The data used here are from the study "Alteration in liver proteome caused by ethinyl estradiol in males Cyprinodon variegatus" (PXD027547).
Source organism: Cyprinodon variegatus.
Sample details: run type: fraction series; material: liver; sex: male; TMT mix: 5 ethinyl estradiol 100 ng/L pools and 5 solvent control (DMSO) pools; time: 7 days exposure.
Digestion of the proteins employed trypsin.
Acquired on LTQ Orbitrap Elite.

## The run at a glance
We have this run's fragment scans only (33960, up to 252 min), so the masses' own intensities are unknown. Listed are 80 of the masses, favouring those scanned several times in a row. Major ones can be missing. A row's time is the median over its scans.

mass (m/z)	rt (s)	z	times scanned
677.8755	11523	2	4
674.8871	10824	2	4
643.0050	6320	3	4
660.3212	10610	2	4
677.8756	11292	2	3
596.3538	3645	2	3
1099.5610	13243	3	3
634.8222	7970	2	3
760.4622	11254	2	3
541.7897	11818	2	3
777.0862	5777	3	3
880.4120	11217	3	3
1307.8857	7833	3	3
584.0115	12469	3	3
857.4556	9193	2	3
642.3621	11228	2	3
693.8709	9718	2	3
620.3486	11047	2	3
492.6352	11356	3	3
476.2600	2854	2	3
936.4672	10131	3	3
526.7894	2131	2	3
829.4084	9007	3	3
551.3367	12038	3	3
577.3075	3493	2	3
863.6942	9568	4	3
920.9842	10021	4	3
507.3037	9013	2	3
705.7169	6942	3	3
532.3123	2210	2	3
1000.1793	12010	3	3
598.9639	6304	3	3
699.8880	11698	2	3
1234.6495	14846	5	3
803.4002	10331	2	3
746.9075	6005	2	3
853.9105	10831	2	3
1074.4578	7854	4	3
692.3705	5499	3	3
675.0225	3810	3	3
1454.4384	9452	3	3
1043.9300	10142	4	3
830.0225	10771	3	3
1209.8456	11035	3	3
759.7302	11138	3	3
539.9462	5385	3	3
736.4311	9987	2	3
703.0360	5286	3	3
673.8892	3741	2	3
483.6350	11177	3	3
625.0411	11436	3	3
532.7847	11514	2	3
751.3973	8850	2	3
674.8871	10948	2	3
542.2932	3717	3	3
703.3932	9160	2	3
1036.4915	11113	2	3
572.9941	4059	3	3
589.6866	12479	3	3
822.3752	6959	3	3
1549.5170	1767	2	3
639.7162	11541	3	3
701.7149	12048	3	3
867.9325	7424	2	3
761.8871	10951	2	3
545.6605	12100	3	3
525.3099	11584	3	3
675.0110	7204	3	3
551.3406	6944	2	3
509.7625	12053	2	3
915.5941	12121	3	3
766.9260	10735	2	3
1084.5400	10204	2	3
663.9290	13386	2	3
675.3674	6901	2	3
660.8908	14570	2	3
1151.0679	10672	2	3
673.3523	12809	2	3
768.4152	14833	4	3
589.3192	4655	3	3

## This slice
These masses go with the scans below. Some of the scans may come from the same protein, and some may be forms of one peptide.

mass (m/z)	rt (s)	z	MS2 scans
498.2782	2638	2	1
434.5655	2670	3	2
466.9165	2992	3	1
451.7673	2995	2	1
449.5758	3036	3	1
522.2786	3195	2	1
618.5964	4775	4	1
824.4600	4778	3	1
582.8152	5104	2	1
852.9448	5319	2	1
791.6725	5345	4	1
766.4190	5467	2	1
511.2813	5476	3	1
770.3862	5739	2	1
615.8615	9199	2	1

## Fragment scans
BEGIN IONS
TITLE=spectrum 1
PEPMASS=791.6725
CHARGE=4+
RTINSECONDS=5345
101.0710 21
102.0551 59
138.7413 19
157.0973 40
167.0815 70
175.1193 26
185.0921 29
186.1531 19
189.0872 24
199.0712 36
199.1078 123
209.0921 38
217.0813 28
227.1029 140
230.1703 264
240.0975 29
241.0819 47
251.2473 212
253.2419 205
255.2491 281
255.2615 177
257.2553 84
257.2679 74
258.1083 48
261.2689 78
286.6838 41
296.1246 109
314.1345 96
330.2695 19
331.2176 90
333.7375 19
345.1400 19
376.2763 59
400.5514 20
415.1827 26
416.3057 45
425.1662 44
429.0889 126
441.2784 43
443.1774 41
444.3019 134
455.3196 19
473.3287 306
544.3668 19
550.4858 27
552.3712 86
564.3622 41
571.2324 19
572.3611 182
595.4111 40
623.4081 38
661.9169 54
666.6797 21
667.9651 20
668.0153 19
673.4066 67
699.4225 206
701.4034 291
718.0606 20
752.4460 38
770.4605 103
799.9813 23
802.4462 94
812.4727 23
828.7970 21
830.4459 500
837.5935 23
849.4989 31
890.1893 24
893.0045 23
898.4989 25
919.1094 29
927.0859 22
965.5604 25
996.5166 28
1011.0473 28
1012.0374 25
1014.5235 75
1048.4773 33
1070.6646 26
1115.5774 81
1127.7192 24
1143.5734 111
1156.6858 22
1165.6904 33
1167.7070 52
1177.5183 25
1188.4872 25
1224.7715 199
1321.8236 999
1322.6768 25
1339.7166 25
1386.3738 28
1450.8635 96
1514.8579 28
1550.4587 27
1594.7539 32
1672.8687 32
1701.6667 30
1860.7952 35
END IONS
Call: [TMT6plex]-TLQEEPSEPESEQEPPK[TMT6plex]APEPK[TMT6plex], 0.99
Ions assigned: Q immonium (101.0710), E immonium (102.0551), internal-PS-28 (157.0973), internal-PS-18 (167.0815), internal-PS (185.0921), internal-SE-28 (189.0872), internal-SE-18 (199.0712), internal-EP-28 (199.1078), internal-EP-18 (209.0921), internal-SE (217.0813), internal-EP (227.1029), tag ion (230.1703), internal-QE-18 (240.0975), internal-QE (258.1083), internal-EPS-18 (296.1246), internal-EPS (314.1345), b1 (331.2176), internal-SEQ (345.1400), y1 (376.2763), a2 (416.3057), y8(3+) (441.2784), internal-EEPS (443.1774), b2 (444.3019), y2-18 (455.3196), y2 (473.3287), a3 (544.3668), internal-PPK[TMT6plex] (552.3712), y6(2+) (564.3622), internal-PESEQ (571.2324), b3 (572.3611), internal-PPK[TMT6plex]A (623.4081), a4 (673.4066), y4 (699.4225), b4 (701.4034), y5-18 (752.4460), y5 (770.4605), a5 (802.4462), b5 (830.4459), internal-PPK[TMT6plex]APE (849.4989), b7-18 (996.5166), y14(2+) (1011.0473), b7 (1014.5235), a8 (1115.5774), y6 (1127.7192), b8 (1143.5734), y7 (1224.7715), y8 (1321.8236), y9 (1450.8635)

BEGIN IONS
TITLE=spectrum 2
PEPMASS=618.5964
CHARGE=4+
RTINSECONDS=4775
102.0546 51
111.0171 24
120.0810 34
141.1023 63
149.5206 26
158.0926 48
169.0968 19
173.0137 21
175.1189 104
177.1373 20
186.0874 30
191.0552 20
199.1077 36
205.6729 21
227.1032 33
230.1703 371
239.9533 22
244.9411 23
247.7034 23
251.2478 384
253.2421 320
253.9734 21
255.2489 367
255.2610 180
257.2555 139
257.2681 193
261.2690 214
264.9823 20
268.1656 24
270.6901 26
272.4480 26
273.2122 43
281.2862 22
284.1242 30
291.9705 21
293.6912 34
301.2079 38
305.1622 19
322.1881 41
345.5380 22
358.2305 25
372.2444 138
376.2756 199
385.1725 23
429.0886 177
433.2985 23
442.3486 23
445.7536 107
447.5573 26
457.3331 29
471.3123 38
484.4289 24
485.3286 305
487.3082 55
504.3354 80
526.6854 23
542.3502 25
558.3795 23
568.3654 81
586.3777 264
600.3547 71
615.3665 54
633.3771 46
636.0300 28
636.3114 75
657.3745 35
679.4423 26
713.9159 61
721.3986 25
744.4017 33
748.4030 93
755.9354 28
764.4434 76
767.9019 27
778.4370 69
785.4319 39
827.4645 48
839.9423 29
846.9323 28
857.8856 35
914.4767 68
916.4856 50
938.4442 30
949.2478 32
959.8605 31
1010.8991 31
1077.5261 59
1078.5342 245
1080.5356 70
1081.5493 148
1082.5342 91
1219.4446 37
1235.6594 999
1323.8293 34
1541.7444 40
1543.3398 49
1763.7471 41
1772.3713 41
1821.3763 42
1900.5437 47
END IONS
Call: [TMT6plex]-AALTPEQK[TMT6plex]EEPADEQK[TMT6plex], 0.99
Ions assigned: E immonium (102.0546), tag ion (230.1703), a1 (273.2122), internal-PAD (284.1242), b1 (301.2079), b2 (372.2444), y1 (376.2756), a3 (457.3331), b3 (485.3286), y2-17 (487.3082), y2 (504.3354), a4 (558.3795), b4-18 (568.3654), b4 (586.3777), y3-18 (615.3665), y3 (633.3771), b9(2+) (713.9159), y4 (748.4030), b10(2+) (778.4370), y6 (916.4856)

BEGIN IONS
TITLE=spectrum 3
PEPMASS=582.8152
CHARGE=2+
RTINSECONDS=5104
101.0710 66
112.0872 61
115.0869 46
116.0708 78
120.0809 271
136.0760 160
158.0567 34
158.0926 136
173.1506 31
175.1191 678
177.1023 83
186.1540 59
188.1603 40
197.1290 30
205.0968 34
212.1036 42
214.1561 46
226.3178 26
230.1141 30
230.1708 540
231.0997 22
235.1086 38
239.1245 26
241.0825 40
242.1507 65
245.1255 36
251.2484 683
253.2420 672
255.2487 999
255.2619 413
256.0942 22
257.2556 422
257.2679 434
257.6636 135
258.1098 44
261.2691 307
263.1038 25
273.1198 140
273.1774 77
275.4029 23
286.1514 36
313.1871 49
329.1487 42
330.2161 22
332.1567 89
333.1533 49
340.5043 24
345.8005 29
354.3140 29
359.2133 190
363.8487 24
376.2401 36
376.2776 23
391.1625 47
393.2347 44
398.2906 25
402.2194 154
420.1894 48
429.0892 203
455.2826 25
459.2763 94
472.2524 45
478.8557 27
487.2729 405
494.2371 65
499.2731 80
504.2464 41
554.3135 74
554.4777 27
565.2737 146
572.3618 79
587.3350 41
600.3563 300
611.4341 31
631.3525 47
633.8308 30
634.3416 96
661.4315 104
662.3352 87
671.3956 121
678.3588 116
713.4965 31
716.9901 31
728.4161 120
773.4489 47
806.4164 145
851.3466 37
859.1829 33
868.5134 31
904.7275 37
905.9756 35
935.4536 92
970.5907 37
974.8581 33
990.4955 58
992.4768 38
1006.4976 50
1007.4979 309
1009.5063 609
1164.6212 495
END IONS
Call: [TMT6plex]-EQLAGFDR, 0.90
Ions assigned: Q immonium (101.0710), R-17 immonium (112.0872), F immonium (120.0809), y1-17 (158.0926), y1 (175.1191), tag ion (230.1708), internal-LAG (242.1507), y2-17 (273.1198), internal-QLA (313.1871), b1 (359.2133), internal-AGFD (391.1625), y3-17 (420.1894), a2 (459.2763), b2 (487.2729), y4 (494.2371), y5 (565.2737), a3 (572.3618), b3 (600.3563), b4 (671.3956), y6 (678.3588), b5 (728.4161), y7 (806.4164), precursor (1164.6212)

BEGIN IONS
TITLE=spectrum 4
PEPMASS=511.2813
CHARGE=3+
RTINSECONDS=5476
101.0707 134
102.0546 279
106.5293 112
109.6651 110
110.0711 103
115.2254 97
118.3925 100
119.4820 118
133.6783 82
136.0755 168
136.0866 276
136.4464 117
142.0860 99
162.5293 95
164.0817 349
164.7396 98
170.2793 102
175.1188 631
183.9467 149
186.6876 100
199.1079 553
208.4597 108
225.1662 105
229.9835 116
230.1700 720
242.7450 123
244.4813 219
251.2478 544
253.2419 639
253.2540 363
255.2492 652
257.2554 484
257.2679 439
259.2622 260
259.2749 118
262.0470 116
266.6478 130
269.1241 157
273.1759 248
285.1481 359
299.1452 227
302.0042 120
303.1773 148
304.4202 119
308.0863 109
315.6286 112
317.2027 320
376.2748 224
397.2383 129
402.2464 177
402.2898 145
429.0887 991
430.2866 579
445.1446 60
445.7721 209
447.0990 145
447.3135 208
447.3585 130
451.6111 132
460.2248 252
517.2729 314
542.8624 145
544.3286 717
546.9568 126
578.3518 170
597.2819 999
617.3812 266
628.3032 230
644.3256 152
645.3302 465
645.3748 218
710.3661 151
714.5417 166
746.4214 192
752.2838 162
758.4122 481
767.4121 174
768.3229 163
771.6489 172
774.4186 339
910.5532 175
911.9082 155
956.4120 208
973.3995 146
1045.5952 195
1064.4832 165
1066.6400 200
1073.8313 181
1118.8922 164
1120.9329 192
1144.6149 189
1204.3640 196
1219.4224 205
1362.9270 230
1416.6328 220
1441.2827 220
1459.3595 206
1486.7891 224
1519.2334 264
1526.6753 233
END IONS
Call: [TMT6plex]-SINTELQDVQR, 0.99
Ions assigned: Q immonium (101.0707), E immonium (102.0546), y1 (175.1188), tag ion (230.1700), y2 (303.1773), b1 (317.2027), y3 (402.2464), a2 (402.2898), b2 (430.2866), y4 (517.2729), b3 (544.3286), a4 (617.3812), y5-17 (628.3032), y5 (645.3302), b4 (645.3748), a5 (746.4214), y6 (758.4122), b5 (774.4186)

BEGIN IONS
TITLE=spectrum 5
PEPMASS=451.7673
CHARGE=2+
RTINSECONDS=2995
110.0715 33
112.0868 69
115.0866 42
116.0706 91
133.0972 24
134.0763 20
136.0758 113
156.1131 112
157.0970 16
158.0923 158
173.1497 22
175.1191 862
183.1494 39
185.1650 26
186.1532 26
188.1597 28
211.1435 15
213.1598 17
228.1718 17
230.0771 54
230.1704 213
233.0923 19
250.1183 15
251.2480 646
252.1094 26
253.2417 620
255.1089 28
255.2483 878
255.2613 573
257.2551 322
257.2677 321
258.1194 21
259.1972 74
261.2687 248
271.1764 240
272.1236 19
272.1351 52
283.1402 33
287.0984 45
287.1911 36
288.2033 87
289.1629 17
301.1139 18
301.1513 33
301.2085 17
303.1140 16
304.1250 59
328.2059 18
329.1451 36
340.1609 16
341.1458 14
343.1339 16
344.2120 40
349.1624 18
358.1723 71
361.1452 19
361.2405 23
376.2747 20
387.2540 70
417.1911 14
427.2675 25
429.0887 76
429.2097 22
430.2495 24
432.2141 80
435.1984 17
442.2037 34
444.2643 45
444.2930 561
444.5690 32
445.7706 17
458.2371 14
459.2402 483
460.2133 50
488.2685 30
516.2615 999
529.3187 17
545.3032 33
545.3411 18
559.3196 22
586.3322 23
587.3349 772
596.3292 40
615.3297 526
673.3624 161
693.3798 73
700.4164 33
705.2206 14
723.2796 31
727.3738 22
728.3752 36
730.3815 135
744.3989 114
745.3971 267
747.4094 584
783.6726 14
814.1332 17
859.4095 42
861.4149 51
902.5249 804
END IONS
Call: [TMT6plex]-GGDGVIR, 0.65; else other, 0.35
Ions assigned: R-17 immonium (112.0868), y1-17 (158.0923), y1 (175.1191), internal-GDG (230.0771), tag ion (230.1704), a1 (259.1972), y2-17 (271.1764), internal-DGV (272.1236), b1 (287.1911), y2 (288.2033), internal-GDGV (329.1451), b2 (344.2120), y4-17 (427.2675), y4 (444.2930), b3 (459.2402), a4 (488.2685), b4 (516.2615), y5 (559.3196), a5 (587.3349), b5 (615.3297), precursor (902.5249)

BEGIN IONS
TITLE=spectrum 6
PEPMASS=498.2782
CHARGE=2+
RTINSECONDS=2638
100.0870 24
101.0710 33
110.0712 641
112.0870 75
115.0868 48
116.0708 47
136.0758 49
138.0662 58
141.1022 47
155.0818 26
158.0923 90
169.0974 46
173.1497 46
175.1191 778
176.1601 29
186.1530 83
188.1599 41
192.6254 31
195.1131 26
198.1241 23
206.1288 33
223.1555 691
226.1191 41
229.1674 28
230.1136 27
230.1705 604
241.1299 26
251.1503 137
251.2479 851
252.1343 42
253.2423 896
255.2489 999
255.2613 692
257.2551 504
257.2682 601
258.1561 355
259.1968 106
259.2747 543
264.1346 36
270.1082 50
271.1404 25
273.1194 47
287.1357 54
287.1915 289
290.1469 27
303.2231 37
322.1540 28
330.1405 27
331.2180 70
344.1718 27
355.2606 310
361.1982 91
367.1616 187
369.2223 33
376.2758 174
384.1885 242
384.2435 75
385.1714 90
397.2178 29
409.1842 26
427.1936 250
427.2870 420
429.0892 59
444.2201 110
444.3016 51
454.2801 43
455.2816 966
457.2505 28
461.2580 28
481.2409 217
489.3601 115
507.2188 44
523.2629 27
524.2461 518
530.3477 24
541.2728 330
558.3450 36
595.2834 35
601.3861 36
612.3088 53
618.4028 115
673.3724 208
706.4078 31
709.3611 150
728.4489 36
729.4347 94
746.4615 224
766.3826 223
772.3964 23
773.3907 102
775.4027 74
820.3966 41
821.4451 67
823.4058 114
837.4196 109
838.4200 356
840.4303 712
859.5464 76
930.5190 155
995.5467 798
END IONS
Call: [TMT6plex]-GPAPPGDR, 0.99
Ions assigned: R-17 immonium (112.0870), y1-17 (158.0923), y1 (175.1191), tag ion (230.1705), internal-PPG (252.1343), a1 (259.1968), internal-PGD (270.1082), y5(2+) (271.1404), y2-17 (273.1194), b1 (287.1915), y2 (290.1469), y3-17 (330.1405), internal-PPGD (367.1616), b2 (384.2435), y4-17 (427.1936), a3 (427.2870), y4 (444.2201), b3 (455.2816), y5-18 (523.2629), y5-17 (524.2461), y5 (541.2728), y6-17 (595.2834), y6 (612.3088), b6 (706.4078), y7 (709.3611), precursor (995.5467)

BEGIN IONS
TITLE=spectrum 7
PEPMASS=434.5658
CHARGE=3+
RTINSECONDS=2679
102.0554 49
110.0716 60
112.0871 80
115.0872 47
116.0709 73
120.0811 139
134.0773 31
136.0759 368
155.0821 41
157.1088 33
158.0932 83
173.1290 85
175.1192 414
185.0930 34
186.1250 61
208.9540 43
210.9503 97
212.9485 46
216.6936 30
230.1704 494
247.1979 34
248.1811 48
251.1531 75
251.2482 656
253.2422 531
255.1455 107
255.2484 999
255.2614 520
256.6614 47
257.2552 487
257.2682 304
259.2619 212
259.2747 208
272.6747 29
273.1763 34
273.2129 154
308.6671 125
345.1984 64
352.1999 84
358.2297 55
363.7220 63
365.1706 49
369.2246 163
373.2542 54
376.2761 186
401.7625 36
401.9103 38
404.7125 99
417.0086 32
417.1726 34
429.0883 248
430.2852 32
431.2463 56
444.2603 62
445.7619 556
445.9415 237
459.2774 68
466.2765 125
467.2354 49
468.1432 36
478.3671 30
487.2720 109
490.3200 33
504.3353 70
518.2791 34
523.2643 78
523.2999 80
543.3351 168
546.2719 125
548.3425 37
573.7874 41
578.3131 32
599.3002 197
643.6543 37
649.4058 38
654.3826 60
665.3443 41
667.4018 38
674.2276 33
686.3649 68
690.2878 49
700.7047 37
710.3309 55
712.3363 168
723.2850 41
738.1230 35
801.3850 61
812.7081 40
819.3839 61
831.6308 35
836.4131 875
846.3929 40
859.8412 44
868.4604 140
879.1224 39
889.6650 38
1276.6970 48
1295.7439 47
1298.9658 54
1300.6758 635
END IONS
Call: [TMT6plex]-DRDYGPPPR, 0.99
Ions assigned: R-17 immonium (112.0871), Y immonium (136.0759), y1-18 (157.1088), y1-17 (158.0932), y1 (175.1192), tag ion (230.1704), b2(2+) (251.1531), y2-17 (255.1455), b3(2+) (308.6671), b1 (345.1984), y3-17 (352.1999), y3 (369.2246), y4 (466.2765), b6(2+) (467.2354), y5 (523.2999), b3-17 (599.3002), y6 (686.3649), y7 (801.3850), b5-17 (819.3839), b5 (836.4131)

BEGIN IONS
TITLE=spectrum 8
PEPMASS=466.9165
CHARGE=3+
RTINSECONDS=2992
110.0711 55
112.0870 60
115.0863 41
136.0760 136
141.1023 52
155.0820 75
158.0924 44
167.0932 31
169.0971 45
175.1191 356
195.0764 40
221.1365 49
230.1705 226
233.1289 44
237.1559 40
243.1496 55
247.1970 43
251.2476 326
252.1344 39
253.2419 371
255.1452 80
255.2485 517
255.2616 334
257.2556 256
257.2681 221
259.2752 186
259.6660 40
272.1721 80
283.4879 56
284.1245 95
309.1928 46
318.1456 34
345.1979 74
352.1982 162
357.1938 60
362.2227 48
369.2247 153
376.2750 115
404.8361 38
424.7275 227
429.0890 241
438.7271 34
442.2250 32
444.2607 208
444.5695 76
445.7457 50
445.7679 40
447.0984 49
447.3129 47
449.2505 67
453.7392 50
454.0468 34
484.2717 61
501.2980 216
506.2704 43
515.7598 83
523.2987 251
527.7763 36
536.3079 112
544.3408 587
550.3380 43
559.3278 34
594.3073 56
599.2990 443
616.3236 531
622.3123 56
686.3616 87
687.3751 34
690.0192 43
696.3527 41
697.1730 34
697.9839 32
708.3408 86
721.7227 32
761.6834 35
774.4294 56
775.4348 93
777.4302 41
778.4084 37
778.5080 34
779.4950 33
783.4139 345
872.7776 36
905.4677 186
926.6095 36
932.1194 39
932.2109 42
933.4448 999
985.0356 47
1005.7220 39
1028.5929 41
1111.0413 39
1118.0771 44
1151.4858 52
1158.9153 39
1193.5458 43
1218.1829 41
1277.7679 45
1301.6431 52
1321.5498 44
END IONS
Call: [TMT6plex]-DRDPYGPPPR, 0.99
Ions assigned: R-17 immonium (112.0870), Y immonium (136.0760), y1-17 (158.0924), y1 (175.1191), tag ion (230.1705), internal-GPP (252.1344), y2-17 (255.1452), y2 (272.1721), internal-PYG (318.1456), b1 (345.1979), y3-17 (352.1982), b4(2+) (357.1938), y3 (369.2247), b5(2+) (438.7271), y4-17 (449.2505), b2-17 (484.2717), b2 (501.2980), y5-17 (506.2704), b7(2+) (515.7598), y5 (523.2987), y9(2+) (527.7763), b3-17 (599.2990), b3 (616.3236), y6 (686.3616), b4-17 (696.3527), y7 (783.4139)

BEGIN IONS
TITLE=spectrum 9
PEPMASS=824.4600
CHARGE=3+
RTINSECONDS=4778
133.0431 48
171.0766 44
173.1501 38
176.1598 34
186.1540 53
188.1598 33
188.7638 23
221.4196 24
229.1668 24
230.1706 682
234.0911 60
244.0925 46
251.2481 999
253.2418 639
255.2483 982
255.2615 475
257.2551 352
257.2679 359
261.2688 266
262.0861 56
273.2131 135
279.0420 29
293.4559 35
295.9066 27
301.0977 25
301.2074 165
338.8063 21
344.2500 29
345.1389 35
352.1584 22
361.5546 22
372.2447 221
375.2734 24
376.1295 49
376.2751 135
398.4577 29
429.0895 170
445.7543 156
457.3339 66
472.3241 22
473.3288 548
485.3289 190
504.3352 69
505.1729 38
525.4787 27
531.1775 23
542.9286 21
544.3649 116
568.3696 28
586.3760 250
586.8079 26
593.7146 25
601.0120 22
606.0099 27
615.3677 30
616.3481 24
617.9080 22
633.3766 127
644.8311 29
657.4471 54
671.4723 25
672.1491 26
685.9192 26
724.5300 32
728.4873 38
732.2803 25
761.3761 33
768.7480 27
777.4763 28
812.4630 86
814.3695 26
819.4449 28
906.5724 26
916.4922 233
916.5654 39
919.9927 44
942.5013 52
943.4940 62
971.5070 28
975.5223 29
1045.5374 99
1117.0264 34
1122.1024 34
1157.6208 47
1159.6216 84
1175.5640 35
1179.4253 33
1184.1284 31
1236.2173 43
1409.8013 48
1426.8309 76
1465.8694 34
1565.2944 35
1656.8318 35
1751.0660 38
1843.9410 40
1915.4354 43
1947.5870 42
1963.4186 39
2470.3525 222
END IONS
Same neutral mass as scan 2, at another charge and at about the same time. The peaks in common include that scan's b1, b2, b3, b4, y1, y2, y3 and y6.
Call: [TMT6plex]-AALTPEQK[TMT6plex]EEPADEQK[TMT6plex], 0.99
Ions assigned: tag ion (230.1706), a1 (273.2131), b1 (301.2074), a2 (344.2500), b2 (372.2447), y1 (376.2751), a3 (457.3339), b3 (485.3289), y2 (504.3352), b4-18 (568.3696), b4 (586.3760), y3-18 (615.3677), y3-17 (616.3481), y3 (633.3766), y5 (819.4449), y6 (916.4922), b13(2+) (919.9927), y12(2+) (943.4940), b14-18(2+) (975.5223), y7 (1045.5374), b9-17 (1409.8013), b9 (1426.8309)

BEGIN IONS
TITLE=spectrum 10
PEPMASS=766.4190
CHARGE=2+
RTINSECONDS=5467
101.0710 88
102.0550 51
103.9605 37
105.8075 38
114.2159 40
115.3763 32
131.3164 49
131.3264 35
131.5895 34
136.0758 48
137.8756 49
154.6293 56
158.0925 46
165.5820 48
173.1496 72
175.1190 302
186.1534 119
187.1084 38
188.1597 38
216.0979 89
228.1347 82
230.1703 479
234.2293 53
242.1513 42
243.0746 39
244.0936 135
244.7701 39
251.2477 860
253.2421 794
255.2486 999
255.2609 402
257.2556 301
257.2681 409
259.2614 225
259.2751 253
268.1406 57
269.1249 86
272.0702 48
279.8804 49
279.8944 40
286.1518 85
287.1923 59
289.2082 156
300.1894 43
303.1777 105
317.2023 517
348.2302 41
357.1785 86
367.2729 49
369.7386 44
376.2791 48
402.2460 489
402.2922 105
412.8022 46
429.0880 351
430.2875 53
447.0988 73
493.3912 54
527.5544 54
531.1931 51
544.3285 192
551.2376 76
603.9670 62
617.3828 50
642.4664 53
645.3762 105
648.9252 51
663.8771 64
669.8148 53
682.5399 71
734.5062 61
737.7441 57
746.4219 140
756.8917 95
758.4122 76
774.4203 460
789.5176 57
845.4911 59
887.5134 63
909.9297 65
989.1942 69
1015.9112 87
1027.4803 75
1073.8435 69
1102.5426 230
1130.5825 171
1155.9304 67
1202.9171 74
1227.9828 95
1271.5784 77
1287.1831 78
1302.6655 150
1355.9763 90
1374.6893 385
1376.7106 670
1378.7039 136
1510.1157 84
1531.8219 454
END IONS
Same neutral mass as scan 4, at another charge and at about the same time. The peaks in common include that scan's b2, b3, b4, b5, y1, y2, y3 and y6.
Call: [TMT6plex]-SINTELQDVQR, 0.99
Ions assigned: Q immonium (101.0710), E immonium (102.0550), y1-17 (158.0925), y1 (175.1190), tag ion (230.1703), y2-17 (286.1518), a1 (289.2082), y2 (303.1777), b1 (317.2023), internal-LQD (357.1785), y3 (402.2460), a2 (402.2922), b2 (430.2875), b3 (544.3285), a4 (617.3828), b4 (645.3762), a5 (746.4219), y6 (758.4122), b5 (774.4203), y9 (1102.5426), b8 (1130.5825), precursor (1531.8219)

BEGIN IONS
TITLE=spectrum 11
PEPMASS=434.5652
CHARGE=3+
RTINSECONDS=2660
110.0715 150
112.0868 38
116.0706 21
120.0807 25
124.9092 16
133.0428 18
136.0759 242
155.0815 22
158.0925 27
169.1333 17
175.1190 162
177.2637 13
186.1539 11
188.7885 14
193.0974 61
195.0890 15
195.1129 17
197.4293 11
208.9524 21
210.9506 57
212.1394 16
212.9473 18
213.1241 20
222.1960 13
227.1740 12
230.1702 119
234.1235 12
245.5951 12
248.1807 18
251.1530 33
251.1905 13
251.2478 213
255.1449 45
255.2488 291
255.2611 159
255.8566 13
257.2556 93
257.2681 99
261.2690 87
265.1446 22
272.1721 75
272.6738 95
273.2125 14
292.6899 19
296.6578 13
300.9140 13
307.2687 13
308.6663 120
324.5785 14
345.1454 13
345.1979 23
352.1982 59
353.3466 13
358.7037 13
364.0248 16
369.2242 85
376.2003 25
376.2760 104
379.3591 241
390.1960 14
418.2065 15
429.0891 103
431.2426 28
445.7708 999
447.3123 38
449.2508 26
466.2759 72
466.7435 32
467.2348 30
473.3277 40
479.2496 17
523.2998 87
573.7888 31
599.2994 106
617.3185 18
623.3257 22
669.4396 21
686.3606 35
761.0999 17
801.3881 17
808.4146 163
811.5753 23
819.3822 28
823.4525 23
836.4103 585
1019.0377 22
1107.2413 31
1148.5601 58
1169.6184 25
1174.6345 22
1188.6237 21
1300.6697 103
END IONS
The same precursor as scan 7 and at about the same time. Shared peaks include that scan's b5, b6(2+), y1, y3, y4, y5, y6 and y7.
Call: [TMT6plex]-DRDYGPPPR, 0.99
Ions assigned: R-17 immonium (112.0868), Y immonium (136.0759), y1-17 (158.0925), y1 (175.1190), tag ion (230.1702), b2(2+) (251.1530), y2-17 (255.1449), y2 (272.1721), b3(2+) (308.6663), b1 (345.1979), y3-17 (352.1982), y3 (369.2242), b4(2+) (390.1960), y4-17 (449.2508), y4 (466.2759), b6(2+) (467.2348), y8(2+) (479.2496), y5 (523.2998), b3-17 (599.2994), y6 (686.3606), y7 (801.3881), a5 (808.4146), b5-17 (819.3822), b5 (836.4103)

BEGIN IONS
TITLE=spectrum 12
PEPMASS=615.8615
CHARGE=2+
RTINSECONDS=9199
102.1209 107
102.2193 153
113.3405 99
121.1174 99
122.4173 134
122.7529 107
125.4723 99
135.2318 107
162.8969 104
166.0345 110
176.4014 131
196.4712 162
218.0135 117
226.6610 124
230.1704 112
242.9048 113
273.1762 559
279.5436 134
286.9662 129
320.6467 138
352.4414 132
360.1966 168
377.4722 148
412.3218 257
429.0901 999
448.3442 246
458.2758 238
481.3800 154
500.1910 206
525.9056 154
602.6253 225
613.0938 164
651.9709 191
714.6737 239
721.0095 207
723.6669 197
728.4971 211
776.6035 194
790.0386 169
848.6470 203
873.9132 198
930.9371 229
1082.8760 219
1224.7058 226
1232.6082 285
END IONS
Call: unknown

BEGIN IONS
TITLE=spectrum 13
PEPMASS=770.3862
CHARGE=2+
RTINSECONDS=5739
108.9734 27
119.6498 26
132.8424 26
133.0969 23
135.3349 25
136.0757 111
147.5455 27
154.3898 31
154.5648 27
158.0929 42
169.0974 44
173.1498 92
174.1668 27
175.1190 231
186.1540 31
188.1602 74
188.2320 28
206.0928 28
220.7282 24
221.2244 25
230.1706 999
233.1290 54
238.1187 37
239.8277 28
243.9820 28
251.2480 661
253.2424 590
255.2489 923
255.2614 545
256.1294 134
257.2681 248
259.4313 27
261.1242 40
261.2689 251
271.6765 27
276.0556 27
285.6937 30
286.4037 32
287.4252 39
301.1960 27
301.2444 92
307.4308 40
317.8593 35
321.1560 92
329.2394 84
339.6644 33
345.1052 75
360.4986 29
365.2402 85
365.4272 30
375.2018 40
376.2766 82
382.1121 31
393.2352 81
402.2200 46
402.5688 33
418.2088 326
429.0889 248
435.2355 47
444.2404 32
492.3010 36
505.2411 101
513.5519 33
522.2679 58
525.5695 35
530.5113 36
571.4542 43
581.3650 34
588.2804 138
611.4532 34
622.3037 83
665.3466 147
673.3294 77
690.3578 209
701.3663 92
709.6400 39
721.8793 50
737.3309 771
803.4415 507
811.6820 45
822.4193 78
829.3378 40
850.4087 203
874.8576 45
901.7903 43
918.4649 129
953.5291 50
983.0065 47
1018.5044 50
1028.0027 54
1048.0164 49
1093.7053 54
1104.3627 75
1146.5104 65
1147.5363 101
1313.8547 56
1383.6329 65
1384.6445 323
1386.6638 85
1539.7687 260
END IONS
Call: [TMT6plex]-YGGDDIPASPYR, 0.99
Ions assigned: Y immonium (136.0757), y1-17 (158.0929), y1 (175.1190), tag ion (230.1706), internal-PAS-18 (238.1187), internal-PAS (256.1294), y2-17 (321.1560), internal-GGDD (345.1052), a1 (365.2402), b1 (393.2352), y7(2+) (402.2200), y3-17 (418.2088), y3 (435.2355), y4-17 (505.2411), y4 (522.2679), b4 (622.3037), y6-17 (673.3294), y6 (690.3578), b5 (737.3309), y7 (803.4415), a6 (822.4193), b6 (850.4087), y8 (918.4649), b8 (1018.5044), y11 (1147.5363), precursor (1539.7687)

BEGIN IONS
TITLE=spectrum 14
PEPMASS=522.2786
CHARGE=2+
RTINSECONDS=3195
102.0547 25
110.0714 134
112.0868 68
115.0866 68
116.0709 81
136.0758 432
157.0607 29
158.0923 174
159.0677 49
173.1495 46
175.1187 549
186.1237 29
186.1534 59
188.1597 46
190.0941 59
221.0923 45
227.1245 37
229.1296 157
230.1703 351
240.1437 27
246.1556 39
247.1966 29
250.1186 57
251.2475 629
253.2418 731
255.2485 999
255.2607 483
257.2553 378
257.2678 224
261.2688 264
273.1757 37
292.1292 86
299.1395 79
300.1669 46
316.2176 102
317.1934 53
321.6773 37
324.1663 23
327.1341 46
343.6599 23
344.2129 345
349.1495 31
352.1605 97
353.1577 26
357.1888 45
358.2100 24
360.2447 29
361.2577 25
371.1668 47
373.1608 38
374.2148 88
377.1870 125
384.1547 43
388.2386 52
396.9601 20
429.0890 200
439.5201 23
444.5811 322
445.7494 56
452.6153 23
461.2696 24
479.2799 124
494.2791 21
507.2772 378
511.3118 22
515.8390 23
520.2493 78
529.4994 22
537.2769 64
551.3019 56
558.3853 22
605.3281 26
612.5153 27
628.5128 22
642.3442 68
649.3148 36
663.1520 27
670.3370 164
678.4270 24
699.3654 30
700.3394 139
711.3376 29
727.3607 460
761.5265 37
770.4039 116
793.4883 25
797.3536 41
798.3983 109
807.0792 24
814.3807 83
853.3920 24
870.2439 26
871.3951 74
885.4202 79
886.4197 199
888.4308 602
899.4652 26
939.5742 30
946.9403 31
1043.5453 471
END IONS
Call: [TMT6plex]-NYYGAAR, 0.99
Ions assigned: R-17 immonium (112.0868), Y immonium (136.0758), y1-17 (158.0923), y1 (175.1187), y2-17 (229.1296), tag ion (230.1703), y2 (246.1556), internal-YGA (292.1292), y3-17 (300.1669), a1 (316.2176), y3 (317.1934), b1 (344.2129), y4-17 (357.1888), y4 (374.2148), internal-YYG (384.1547), a2 (479.2799), b2 (507.2772), y5-17 (520.2493), y5 (537.2769), a3 (642.3442), b3 (670.3370), a4 (699.3654), y6 (700.3394), b4 (727.3607), a5 (770.4039), b5 (798.3983), precursor (1043.5453)

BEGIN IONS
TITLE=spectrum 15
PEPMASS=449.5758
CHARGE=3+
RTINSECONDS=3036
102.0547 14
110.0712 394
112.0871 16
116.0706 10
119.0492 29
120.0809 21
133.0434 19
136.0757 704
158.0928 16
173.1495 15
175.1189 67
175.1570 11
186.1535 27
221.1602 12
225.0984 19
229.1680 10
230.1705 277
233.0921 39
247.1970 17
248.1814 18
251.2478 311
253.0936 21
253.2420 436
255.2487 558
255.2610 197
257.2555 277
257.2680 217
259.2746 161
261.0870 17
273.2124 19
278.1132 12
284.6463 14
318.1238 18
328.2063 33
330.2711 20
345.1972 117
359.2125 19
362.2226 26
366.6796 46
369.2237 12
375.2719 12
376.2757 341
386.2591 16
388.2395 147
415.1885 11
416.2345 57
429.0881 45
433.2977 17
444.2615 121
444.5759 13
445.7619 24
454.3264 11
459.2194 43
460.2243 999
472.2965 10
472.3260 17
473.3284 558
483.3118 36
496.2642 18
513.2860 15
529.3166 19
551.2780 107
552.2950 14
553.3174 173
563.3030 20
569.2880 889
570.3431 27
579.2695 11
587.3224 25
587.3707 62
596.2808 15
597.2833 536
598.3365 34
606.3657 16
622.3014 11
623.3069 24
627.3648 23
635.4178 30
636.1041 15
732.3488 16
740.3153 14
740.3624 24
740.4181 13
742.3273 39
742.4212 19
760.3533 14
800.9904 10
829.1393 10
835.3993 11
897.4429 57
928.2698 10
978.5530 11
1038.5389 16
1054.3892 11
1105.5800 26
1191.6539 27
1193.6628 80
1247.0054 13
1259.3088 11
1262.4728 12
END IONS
Call: [TMT6plex]-DDHYNPK[TMT6plex], 0.85; else other, 0.15
Ions assigned: H immonium (110.0712), Y immonium (136.0757), internal-DH-28 (225.0984), tag ion (230.1705), internal-DH (253.0936), internal-YN (278.1132), b1 (345.1972), y1 (376.2757), b2 (460.2243), y2 (473.3284), a3 (569.2880), y3-17 (570.3431), b3-18 (579.2695), y3 (587.3707), b3 (597.2833), a4 (732.3488), b4 (760.3533)

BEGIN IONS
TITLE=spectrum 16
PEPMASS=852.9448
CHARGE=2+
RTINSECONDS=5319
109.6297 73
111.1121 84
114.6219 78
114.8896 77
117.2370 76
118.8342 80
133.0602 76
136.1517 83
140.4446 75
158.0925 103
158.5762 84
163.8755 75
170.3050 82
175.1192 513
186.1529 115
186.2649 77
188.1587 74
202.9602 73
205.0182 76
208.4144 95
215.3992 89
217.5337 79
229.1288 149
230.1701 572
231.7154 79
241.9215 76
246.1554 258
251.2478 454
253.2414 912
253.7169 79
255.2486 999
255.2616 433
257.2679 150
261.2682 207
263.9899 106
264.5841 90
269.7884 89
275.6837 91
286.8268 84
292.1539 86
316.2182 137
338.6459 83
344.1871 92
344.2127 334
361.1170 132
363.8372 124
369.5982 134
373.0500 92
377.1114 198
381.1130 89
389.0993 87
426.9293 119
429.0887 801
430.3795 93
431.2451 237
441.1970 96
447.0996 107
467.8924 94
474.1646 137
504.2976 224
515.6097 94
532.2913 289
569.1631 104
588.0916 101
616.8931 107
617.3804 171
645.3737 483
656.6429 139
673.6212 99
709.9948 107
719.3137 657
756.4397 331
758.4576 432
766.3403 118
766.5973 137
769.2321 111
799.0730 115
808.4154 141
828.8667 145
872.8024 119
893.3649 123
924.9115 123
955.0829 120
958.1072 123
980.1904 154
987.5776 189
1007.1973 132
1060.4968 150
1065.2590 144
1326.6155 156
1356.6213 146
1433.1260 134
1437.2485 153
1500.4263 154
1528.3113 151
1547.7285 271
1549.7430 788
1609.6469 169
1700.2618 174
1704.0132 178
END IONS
Call: [TMT6plex]-NSTILVEPSC[Carbamidomethyl]EAR, 0.99
Ions assigned: y1-17 (158.0925), y1 (175.1192), y2-17 (229.1288), tag ion (230.1701), y2 (246.1554), a1 (316.2182), b1 (344.2127), internal-C[Carbamidomethyl]EA (361.1170), internal-SC[Carbamidomethyl]E (377.1114), b2 (431.2451), internal-EPSC[Carbamidomethyl] (474.1646), a3 (504.2976), b3 (532.2913), a4 (617.3804), b4 (645.3737), y6 (719.3137), b5 (758.4576), y9 (1060.4968)

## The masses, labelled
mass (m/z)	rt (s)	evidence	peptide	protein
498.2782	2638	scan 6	[TMT6plex]-GPAPPGDR	RNA binding motif protein X-linked (A0A3Q2FP51)
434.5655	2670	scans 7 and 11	[TMT6plex]-DRDYGPPPR	RNA binding motif protein X-linked (A0A3Q2FP51)
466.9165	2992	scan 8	[TMT6plex]-DRDPYGPPPR	RNA binding motif protein X-linked (A0A3Q2FP51)
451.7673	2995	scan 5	[TMT6plex]-GGDGVIR (uncertain)	5-oxoprolinase, ATP-hydrolysing (A0A3Q2DXQ3), if the peptide is right
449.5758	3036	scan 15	[TMT6plex]-DDHYNPK[TMT6plex]	RNA binding motif protein X-linked (A0A3Q2FP51)
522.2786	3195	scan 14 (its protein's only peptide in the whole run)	[TMT6plex]-NYYGAAR	Dihydropyrimidine dehydrogenase [NADP(+)] (A0A3Q2ED11) (rests on one peptide)
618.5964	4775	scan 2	[TMT6plex]-AALTPEQK[TMT6plex]EEPADEQK[TMT6plex]	Thioredoxin domain-containing protein 5 (A0A3Q2FDT6)
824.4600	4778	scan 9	[TMT6plex]-AALTPEQK[TMT6plex]EEPADEQK[TMT6plex]	Thioredoxin domain-containing protein 5 (A0A3Q2FDT6)
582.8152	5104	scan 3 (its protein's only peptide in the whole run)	[TMT6plex]-EQLAGFDR	Ethanolaminephosphotransferase 1 (A0A3Q2E3K7) (rests on one peptide)
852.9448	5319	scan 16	[TMT6plex]-NSTILVEPSC[Carbamidomethyl]EAR	5-oxoprolinase, ATP-hydrolysing (A0A3Q2DXQ3)
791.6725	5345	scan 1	[TMT6plex]-TLQEEPSEPESEQEPPK[TMT6plex]APEPK[TMT6plex]	Thioredoxin domain-containing protein 5 (A0A3Q2FDT6)
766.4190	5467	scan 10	[TMT6plex]-SINTELQDVQR	SEC22 homolog B, vesicle trafficking protein b (A0A3Q2FZA3)
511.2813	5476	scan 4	[TMT6plex]-SINTELQDVQR	SEC22 homolog B, vesicle trafficking protein b (A0A3Q2FZA3)
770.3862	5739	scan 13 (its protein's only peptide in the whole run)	[TMT6plex]-YGGDDIPASPYR	Filamin-B-like (A0A3Q2DPS8) (rests on one peptide)
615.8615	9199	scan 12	unlabelled	-

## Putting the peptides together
- Scans 1, 2 and 9: 2 peptides of Thioredoxin domain-containing protein 5 (A0A3Q2FDT6). These scans cover residues 142-163 and 271-286 of its 411 residues.
- Scans 6, 7, 8, 11 and 15: 4 peptides of RNA binding motif protein X-linked (A0A3Q2FP51). These scans cover residues 176-185, 201-207, 219-227 and 345-352 of its 385 residues.